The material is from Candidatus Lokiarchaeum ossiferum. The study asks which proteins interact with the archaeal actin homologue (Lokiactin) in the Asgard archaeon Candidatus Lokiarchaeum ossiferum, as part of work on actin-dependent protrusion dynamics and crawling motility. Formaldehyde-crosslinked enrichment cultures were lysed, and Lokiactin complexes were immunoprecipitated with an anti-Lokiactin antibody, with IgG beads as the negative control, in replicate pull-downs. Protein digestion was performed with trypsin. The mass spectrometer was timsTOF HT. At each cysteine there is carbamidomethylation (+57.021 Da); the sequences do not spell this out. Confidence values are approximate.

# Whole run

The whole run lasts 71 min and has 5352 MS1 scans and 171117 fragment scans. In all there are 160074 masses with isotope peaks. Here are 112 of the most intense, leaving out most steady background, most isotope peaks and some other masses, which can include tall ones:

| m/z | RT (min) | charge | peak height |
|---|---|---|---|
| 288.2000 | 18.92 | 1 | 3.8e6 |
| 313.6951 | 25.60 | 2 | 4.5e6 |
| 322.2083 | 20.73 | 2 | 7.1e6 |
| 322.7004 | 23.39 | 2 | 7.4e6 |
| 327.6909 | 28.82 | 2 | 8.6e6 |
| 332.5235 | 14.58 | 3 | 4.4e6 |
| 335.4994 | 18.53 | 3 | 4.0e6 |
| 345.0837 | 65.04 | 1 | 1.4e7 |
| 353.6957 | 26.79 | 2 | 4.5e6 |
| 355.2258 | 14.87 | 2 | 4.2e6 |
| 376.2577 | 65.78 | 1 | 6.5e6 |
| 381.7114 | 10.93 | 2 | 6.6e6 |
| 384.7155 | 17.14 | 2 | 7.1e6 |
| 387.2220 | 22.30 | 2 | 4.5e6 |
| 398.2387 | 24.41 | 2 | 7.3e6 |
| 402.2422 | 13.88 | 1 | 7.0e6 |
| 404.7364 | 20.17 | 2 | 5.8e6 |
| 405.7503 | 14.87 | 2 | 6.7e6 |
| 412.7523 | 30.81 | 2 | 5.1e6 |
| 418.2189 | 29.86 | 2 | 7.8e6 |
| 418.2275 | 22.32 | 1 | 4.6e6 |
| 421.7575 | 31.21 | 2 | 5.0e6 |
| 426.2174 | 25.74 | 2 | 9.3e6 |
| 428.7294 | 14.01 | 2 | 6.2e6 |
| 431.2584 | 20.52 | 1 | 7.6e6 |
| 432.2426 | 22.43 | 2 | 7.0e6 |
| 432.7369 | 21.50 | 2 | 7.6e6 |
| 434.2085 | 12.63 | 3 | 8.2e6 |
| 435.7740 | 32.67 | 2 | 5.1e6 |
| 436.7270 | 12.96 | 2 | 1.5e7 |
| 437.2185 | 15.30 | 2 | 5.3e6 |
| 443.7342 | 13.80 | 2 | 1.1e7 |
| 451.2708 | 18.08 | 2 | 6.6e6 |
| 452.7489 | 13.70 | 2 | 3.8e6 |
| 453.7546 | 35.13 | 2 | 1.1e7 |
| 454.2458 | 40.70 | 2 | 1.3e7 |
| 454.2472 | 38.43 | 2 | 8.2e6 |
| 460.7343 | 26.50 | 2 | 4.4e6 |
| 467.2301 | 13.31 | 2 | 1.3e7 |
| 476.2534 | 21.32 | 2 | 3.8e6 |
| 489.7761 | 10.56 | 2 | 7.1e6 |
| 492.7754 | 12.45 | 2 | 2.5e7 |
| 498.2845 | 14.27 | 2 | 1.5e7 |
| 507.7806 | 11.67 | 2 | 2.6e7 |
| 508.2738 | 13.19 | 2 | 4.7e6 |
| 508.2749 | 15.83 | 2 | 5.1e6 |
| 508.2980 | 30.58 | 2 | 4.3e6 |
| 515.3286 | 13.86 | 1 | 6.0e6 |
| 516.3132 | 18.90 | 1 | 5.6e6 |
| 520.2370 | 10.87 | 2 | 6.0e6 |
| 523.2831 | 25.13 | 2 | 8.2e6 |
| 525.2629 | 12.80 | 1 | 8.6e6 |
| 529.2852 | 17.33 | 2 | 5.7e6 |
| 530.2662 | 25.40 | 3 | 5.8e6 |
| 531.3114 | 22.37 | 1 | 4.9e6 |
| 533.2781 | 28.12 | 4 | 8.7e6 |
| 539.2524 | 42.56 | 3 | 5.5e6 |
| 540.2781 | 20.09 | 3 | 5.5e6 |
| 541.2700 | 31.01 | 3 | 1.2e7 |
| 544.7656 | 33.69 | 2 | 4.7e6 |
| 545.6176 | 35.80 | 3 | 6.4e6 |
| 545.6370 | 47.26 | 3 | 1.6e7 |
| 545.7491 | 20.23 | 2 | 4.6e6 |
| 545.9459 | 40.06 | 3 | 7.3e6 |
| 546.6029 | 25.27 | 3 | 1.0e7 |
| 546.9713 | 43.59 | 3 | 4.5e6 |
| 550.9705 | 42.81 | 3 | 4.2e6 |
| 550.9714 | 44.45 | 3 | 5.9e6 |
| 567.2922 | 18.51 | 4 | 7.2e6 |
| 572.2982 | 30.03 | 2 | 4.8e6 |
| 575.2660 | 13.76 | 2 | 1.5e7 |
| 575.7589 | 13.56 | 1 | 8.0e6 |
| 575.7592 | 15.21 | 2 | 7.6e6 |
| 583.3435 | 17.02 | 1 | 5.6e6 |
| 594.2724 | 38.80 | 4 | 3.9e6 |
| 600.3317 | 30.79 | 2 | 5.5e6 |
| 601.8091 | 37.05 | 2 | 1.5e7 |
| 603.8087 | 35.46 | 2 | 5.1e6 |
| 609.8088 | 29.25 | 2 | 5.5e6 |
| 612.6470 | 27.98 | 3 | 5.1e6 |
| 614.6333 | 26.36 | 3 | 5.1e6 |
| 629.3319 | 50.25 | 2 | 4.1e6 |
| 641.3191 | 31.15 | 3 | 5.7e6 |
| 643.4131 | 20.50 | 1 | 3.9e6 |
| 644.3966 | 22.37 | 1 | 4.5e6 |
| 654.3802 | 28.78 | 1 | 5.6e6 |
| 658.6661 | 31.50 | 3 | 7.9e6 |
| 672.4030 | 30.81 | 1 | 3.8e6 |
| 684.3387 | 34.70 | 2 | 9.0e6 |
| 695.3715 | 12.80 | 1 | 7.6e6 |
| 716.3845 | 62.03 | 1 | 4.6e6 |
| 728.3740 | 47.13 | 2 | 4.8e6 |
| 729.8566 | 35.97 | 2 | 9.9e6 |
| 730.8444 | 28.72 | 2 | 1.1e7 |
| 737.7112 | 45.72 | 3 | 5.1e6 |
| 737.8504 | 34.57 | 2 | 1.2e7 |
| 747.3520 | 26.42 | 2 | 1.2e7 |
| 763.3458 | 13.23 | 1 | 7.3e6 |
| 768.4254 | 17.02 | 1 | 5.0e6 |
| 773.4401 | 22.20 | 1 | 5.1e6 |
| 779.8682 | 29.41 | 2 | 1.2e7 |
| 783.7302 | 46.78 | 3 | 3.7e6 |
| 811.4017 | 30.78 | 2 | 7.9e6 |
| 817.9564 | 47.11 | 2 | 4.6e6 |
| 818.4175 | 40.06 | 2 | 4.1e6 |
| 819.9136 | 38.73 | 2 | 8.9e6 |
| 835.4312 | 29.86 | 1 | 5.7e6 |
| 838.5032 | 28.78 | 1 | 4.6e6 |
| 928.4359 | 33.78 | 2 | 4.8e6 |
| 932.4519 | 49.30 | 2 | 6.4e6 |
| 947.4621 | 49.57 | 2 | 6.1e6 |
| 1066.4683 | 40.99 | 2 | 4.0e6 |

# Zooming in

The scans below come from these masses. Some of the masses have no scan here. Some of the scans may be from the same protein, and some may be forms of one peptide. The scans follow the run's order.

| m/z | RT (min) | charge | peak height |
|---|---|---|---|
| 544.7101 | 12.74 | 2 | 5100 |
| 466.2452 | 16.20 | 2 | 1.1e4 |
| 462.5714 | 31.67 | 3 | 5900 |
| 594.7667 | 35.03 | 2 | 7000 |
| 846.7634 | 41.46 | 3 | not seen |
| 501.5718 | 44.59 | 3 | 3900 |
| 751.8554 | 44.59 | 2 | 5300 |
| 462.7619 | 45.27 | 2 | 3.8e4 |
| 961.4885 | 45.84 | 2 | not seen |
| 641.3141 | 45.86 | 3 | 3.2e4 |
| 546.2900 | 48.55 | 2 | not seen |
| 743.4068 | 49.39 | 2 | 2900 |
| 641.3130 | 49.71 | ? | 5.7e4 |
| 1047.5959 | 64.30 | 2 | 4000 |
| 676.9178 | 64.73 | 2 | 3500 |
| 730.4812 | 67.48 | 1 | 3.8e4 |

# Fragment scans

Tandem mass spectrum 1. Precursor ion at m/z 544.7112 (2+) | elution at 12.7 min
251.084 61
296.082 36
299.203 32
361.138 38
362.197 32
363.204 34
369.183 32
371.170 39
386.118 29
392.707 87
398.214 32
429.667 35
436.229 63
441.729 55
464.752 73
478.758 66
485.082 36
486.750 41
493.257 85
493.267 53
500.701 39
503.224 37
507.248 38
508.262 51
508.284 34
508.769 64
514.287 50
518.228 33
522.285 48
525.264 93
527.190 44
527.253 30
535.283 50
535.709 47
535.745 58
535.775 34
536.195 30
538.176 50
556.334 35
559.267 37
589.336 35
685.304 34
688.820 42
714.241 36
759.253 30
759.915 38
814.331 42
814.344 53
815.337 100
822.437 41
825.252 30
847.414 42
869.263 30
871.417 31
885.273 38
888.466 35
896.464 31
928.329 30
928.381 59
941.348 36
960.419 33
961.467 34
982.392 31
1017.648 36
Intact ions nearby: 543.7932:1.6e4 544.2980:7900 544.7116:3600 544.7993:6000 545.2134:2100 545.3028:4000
Proposed peptide: CNECYGTGK 0.99
Protein: CR-type domain-containing protein (NEF87_000991, A0ABY6HMQ9)
What each peak is:
525.264 y5
928.381 y8
814.344 y7
535.709 p-H2O++
885.273 b7
507.248 y5-H2O
685.304 y6
362.197 y4
536.195 p-NH3++
386.118 b3-H2O

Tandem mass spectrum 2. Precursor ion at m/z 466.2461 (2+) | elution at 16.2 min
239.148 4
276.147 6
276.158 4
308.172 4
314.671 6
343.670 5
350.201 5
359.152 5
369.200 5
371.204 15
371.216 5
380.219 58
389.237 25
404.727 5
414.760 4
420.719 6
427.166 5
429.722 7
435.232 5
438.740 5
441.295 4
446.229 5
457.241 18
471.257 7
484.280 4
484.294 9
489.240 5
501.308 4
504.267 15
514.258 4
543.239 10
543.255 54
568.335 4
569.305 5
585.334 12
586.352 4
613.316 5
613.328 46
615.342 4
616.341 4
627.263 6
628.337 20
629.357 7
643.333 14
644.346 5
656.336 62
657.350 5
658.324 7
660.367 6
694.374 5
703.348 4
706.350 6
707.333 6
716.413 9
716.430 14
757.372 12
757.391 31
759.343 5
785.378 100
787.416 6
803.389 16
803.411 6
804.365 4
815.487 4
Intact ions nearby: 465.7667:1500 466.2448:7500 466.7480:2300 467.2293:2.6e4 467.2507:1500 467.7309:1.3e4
Proposed peptide: GDVRDIEK 0.90
Protein: CR-type domain-containing protein (NEF87_000991, A0ABY6HMQ9)
What each peak is:
785.378 b7
656.336 b6
380.219 y6++
543.255 b5
389.237 y3
628.337 a6
457.241 p-H2O++
371.204 int(DVR)
504.267 y4
643.333 y5-NH3
660.367 y5
371.216 y6-H2O++
276.158 y2
514.258 int(RDIE)

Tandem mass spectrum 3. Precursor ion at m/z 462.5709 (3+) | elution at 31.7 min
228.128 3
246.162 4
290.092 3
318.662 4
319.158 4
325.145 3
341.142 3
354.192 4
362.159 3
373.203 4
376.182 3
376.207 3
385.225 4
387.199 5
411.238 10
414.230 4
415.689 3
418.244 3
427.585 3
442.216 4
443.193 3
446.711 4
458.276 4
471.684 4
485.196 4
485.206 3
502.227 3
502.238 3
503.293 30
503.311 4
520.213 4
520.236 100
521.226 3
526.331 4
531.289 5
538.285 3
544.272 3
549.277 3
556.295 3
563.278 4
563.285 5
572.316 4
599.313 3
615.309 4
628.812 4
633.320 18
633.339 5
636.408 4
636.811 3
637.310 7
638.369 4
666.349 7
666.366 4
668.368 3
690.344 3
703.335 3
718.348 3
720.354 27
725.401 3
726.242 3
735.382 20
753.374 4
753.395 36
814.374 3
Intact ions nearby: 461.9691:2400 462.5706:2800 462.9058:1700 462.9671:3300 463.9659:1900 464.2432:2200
Proposed peptide: KFQVYSIGSDNK 0.99
Protein: CR-type domain-containing protein (NEF87_000991, A0ABY6HMQ9)
What each peak is:
520.236 y5
753.395 b6
503.293 b4
720.354 y7
735.382 b6-H2O
633.320 y6
563.285 b10++
387.199 b3-NH3
666.366 b5
638.369 a5
615.309 y6-H2O
442.216 y8++
725.401 a6
376.182 y3
502.227 y5-H2O
703.335 y7-NH3

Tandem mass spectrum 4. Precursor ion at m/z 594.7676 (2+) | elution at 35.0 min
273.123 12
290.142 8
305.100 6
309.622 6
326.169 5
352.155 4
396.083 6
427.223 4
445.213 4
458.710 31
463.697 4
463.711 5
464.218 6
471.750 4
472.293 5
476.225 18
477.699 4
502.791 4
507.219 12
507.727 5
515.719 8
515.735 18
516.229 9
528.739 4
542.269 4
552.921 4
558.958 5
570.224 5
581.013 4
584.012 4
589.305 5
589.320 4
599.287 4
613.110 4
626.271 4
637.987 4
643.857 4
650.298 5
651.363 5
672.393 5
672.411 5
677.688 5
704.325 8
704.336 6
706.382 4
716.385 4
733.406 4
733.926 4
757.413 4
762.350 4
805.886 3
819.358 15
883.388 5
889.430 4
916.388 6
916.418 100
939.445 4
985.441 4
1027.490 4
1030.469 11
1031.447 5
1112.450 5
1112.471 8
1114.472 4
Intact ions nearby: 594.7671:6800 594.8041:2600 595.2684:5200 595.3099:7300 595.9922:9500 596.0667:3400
Proposed peptide: SANPDDIWDR 0.99
Protein: CR-type domain-containing protein (NEF87_000991, A0ABY6HMQ9)
What each peak is:
916.418 y7
458.710 y7++
515.735 y8++
476.225 y3
819.358 y6
507.219 y8-NH3++
273.123 b3
1030.469 y8
290.142 y2
704.336 y5
589.305 y4
352.155 b4-H2O

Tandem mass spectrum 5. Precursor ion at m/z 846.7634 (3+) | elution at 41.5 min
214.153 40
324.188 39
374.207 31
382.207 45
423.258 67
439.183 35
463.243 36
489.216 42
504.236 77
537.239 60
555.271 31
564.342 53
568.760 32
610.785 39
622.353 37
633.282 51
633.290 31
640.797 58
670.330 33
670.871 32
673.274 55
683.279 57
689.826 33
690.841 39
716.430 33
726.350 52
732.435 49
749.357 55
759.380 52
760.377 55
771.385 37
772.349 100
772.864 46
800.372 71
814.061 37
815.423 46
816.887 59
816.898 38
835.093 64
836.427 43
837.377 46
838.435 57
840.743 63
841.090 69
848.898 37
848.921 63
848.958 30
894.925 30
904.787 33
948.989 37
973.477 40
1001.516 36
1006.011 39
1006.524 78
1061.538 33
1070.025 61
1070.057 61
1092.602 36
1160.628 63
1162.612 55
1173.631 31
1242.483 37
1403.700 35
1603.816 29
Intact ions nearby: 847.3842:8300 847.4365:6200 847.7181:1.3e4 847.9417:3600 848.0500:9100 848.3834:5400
Proposed peptide: VYHENGVHAEELAEDLQTSIRK 0.90
Protein: Uncharacterized protein (NEF87_000840, A0ABY6HME3)
What each peak is:
504.236 b9++
841.090 p-NH3+++
423.258 y7++
1160.628 y10
840.743 p-H2O+++
1070.025 y19++
683.279 b6-NH3
759.380 y20+++
633.282 b11++
732.435 y6
1061.538 y19-NH3++
689.826 b12++
568.760 b10++
894.925 b16-H2O++

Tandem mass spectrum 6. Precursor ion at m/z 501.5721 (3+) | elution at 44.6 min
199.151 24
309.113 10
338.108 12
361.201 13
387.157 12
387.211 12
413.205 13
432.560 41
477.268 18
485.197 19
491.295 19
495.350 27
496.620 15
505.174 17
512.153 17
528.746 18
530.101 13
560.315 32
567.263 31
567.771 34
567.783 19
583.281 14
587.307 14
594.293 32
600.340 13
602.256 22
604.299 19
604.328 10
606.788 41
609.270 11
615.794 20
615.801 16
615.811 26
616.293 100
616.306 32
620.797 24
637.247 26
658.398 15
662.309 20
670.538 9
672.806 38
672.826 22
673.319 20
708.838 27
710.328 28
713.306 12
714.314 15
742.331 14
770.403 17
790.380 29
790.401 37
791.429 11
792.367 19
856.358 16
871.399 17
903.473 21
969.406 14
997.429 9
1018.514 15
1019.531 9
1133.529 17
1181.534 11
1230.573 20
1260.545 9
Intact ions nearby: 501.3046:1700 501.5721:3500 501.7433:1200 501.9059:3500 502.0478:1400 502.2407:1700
Relative to scan 4, this peptide measures about 314.17 Da heavier. Moved by the same mass: that scan's y2 to 604.328 (y4 here), y3 to 790.401 (y5 here), y4 to 903.473 (y6 here), y5 to 1018.514 (y7 here), y6 to 1133.529 (y8 here).
Proposed peptide: SANPDDIWDRWK 0.99
Protein: CR-type domain-containing protein (NEF87_000991, A0ABY6HMQ9)
What each peak is:
606.788 y9-H2O++
790.401 y5
567.263 y8++
672.826 y10++
903.473 y6
1230.573 y9
485.197 b5
1133.529 y8
615.801 y9++
1018.514 y7
713.306 b7
604.328 y4

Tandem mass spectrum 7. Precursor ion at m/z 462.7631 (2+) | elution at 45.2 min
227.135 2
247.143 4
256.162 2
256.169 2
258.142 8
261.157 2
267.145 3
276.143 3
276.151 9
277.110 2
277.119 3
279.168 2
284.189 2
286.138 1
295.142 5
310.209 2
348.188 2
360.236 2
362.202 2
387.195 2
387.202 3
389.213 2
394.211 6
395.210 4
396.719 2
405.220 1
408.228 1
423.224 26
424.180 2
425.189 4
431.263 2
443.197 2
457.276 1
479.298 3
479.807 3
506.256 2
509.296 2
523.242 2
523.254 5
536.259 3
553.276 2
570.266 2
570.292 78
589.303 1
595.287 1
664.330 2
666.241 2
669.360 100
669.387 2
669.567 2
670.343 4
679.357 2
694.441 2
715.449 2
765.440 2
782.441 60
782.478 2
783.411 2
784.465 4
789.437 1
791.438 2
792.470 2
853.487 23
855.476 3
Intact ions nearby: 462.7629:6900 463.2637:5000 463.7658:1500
Proposed peptide: AAIVFFEK 0.99
Protein: CR-type domain-containing protein (NEF87_000991, A0ABY6HMQ9)
What each peak is:
669.360 y5
570.292 y4
782.441 y6
423.224 y3
853.487 y7
276.151 y2
258.142 y2-H2O
394.211 int(VFF)
295.142 int(FF)
523.254 int(VFFE)
247.143 int(VF)
277.119 int(FE)
553.276 y4-NH3
431.263 int(AIVF)
256.169 b3
405.220 y3-H2O

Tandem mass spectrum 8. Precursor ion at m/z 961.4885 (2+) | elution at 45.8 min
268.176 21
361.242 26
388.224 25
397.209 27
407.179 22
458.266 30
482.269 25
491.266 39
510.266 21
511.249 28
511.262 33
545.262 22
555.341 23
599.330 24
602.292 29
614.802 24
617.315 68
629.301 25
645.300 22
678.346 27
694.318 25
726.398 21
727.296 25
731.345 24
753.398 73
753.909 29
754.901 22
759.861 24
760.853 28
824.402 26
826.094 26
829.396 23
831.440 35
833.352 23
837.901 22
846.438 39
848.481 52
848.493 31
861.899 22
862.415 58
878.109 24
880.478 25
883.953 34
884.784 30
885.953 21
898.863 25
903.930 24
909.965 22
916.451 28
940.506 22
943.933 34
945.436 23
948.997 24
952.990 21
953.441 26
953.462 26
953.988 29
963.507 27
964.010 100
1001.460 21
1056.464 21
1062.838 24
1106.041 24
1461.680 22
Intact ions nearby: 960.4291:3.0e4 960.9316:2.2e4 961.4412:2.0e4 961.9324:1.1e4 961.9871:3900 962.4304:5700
Proposed peptide: TEWKGDEEVPFAATLTK 0.90
Protein: CR-type domain-containing protein (NEF87_000991, A0ABY6HMQ9)
What each peak is:
753.398 y14++
846.438 y15++
848.493 y8
602.292 b5
361.242 y3
829.396 b15-NH3++
837.901 b15++
545.262 b4
1056.464 b9-H2O

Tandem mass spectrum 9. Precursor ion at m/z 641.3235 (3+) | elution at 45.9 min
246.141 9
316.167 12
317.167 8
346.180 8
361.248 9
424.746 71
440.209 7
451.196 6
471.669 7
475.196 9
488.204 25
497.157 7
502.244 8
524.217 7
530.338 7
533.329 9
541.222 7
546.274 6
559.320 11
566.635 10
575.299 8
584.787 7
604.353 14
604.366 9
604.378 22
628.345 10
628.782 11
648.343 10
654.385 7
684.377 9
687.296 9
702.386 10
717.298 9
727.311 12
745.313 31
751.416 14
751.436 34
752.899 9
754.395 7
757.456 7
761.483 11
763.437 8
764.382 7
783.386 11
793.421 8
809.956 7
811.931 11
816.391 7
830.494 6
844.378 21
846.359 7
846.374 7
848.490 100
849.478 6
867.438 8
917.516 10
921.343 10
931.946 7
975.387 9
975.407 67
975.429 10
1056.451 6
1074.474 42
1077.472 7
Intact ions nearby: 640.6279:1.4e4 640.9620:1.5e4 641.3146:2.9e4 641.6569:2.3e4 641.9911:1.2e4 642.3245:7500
Proposed peptide: TEWKGDEEVPFAATLTK 0.90
Protein: CR-type domain-containing protein (NEF87_000991, A0ABY6HMQ9)
What each peak is:
848.490 y8
424.746 y8++
975.407 b8
1074.474 b9
751.436 y7
488.204 b8++
316.167 int(PFA)
604.366 y6
361.248 y3
533.329 y5
846.359 b7

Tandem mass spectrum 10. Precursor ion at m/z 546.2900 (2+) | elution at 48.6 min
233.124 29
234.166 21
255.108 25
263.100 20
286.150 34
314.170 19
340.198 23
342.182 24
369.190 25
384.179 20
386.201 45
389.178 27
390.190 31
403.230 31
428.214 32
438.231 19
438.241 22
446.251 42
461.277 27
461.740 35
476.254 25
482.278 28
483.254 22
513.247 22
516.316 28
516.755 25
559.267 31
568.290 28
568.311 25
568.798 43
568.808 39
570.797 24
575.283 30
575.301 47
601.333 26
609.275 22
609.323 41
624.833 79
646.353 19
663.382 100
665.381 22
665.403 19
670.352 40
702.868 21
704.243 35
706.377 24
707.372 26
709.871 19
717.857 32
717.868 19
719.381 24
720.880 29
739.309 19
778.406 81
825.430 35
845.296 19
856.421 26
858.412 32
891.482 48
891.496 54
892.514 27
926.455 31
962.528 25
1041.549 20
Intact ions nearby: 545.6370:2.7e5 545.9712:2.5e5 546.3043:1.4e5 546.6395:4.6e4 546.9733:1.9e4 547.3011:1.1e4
Proposed peptide: EALDFLVER 0.99
Protein: Uncharacterized protein (NEF87_000840, A0ABY6HME3)
What each peak is:
663.382 y5
778.406 y6
891.496 y7
386.201 y3-NH3
446.251 y7++
286.150 y2-H2O
403.230 y3
516.316 y4
962.528 y8
646.353 y5-NH3
314.170 b3

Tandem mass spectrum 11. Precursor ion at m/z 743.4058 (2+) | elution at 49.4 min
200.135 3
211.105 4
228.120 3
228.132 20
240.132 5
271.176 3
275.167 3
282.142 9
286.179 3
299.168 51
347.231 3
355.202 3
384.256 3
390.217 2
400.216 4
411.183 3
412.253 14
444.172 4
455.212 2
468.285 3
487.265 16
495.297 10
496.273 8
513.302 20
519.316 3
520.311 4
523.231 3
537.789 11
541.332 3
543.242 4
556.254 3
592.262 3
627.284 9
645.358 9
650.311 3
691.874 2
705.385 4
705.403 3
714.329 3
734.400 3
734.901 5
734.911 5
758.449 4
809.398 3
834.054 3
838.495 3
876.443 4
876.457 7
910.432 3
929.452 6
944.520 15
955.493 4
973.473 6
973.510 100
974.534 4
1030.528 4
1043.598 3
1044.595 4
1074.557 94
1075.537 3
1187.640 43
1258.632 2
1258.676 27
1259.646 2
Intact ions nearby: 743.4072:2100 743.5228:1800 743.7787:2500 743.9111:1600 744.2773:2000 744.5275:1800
Proposed peptide: NLAITPGNWTASIK 0.99
Protein: Uncharacterized protein (NEF87_000840, A0ABY6HME3)
What each peak is:
973.510 y9
1074.557 y10
299.168 b3
1187.640 y11
1258.676 y12
513.302 b5
228.132 b2
487.265 y9++
412.253 b4
537.789 y10++
495.297 b5-H2O
627.284 int(PGNWTA)
282.142 b3-NH3
496.273 b5-NH3
876.457 y8
734.901 p-NH3++
955.493 y9-H2O
705.385 y6
211.105 b2-NH3
556.254 int(PGNWT)
271.176 a3
519.316 y5
347.231 y3
734.400 p-H2O++

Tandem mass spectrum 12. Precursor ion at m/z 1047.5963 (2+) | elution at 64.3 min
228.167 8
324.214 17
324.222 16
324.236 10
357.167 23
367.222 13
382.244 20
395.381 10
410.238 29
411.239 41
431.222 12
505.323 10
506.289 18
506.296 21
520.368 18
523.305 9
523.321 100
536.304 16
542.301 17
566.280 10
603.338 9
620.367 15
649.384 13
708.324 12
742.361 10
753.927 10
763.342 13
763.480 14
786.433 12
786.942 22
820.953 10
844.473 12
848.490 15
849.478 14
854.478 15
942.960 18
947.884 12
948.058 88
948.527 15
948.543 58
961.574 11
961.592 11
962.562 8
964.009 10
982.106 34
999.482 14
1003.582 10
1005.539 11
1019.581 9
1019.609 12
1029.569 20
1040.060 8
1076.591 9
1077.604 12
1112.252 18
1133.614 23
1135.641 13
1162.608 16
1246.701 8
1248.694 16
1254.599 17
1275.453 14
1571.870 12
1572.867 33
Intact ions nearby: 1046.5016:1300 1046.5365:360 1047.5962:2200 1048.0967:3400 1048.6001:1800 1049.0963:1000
Proposed peptide: AQPLLPVEIGPTTQIFLEK 0.99
Protein: Uncharacterized protein (NEF87_000840, A0ABY6HME3)
What each peak is:
523.321 b5
948.058 y17++
410.238 b4
1133.614 y10
786.942 y14++ isotope
506.296 b5-NH3
382.244 a4
536.304 y4
848.490 b8
620.367 b6
649.384 y5
1571.870 y14
786.433 y14++
961.574 b9
1076.591 y9
603.338 b6-NH3
1246.701 y11

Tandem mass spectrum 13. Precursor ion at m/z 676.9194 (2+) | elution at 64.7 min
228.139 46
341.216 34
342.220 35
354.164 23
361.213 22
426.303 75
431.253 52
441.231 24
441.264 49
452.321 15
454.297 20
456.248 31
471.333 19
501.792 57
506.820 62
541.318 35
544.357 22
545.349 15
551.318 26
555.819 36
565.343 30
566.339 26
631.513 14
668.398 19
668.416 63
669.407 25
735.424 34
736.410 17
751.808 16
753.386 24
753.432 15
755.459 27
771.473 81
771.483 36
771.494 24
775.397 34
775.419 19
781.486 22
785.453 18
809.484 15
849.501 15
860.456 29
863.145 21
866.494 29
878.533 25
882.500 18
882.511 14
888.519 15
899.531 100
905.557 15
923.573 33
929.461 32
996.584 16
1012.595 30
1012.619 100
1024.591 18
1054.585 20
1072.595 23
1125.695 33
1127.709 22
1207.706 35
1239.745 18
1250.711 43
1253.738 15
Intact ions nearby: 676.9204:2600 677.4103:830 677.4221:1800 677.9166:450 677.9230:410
Proposed peptide: LNILQNLIANVK 0.99
Protein: Uncharacterized protein (NEF87_000840, A0ABY6HME3)
What each peak is:
899.531 y8
1012.619 y9
771.473 y7
426.303 a4
506.820 y9++
431.253 y4
341.216 b3
1125.695 y10
565.343 b5-NH3
781.486 a7
454.297 b4
668.398 p-NH3++
882.500 y8-NH3
1239.745 y11
809.484 b7
905.557 b8-NH3

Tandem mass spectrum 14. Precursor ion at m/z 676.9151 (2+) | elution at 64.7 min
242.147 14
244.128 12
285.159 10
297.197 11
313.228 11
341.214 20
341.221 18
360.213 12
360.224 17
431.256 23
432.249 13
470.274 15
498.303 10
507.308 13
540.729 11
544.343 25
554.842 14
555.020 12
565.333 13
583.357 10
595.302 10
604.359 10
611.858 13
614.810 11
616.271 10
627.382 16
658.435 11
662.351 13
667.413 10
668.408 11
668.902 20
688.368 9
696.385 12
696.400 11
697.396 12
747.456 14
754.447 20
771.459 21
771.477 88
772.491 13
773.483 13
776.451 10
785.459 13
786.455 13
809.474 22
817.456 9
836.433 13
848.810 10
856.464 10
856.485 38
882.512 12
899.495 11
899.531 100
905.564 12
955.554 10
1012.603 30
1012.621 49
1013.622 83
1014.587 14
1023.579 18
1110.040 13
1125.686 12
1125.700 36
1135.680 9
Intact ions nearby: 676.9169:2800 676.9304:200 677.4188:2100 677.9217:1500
The same precursor as scan 13 and at about the same time. The peaks in common include that scan's b3, b7, y4, y7, y8, y9 and y10.
Proposed peptide: LNILQNLIANVK 0.99
Protein: Uncharacterized protein (NEF87_000840, A0ABY6HME3)
What each peak is:
899.531 y8
771.477 y7
1012.621 y9
1125.700 y10
544.343 y5
431.256 y4
809.474 b7
754.447 y7-NH3
341.221 b3
360.224 y3
554.842 y10-NH3++
611.858 y11-NH3++
565.333 b5-NH3
882.512 y8-NH3
696.400 b6
313.228 a3
668.408 p-NH3++
498.303 y9-NH3++

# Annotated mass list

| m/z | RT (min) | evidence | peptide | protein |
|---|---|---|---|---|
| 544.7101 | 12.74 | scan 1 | CNECYGTGK | CR-type domain-containing protein (A0ABY6HMQ9) |
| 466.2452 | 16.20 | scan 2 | GDVRDIEK | CR-type domain-containing protein (A0ABY6HMQ9) |
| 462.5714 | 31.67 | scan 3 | KFQVYSIGSDNK | CR-type domain-containing protein (A0ABY6HMQ9) |
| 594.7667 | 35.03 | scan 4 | SANPDDIWDR | CR-type domain-containing protein (A0ABY6HMQ9) |
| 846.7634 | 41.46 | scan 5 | VYHENGVHAEELAEDLQTSIRK | Uncharacterized protein (A0ABY6HME3) |
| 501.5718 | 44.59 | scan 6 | SANPDDIWDRWK | CR-type domain-containing protein (A0ABY6HMQ9) |
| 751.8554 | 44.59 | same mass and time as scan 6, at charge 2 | SANPDDIWDRWK | CR-type domain-containing protein (A0ABY6HMQ9) |
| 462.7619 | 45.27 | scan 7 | AAIVFFEK | CR-type domain-containing protein (A0ABY6HMQ9) |
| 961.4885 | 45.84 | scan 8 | TEWKGDEEVPFAATLTK | CR-type domain-containing protein (A0ABY6HMQ9) |
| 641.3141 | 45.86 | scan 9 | TEWKGDEEVPFAATLTK | CR-type domain-containing protein (A0ABY6HMQ9) |
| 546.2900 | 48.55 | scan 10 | EALDFLVER | Uncharacterized protein (A0ABY6HME3) |
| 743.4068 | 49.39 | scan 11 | NLAITPGNWTASIK | Uncharacterized protein (A0ABY6HME3) |
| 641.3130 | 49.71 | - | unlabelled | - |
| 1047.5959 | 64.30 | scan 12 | AQPLLPVEIGPTTQIFLEK | Uncharacterized protein (A0ABY6HME3) |
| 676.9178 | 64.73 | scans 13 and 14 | LNILQNLIANVK | Uncharacterized protein (A0ABY6HME3) |
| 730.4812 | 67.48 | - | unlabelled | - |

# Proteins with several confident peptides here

- Scans 1, 2, 3, 4, 6, 7, 8 and 9: 7 peptides of CR-type domain-containing protein (NEF87_000991, A0ABY6HMQ9). These scans cover residues 8-19, 56-63, 79-86, 99-115, 181-189 and 338-349 of its 356 residues.
- Scans 5, 10, 11, 12, 13 and 14: 5 peptides of Uncharacterized protein (NEF87_000840, A0ABY6HME3). These scans cover residues 99-112, 146-164, 190-201, 285-306 and 434-442 of its 462 residues.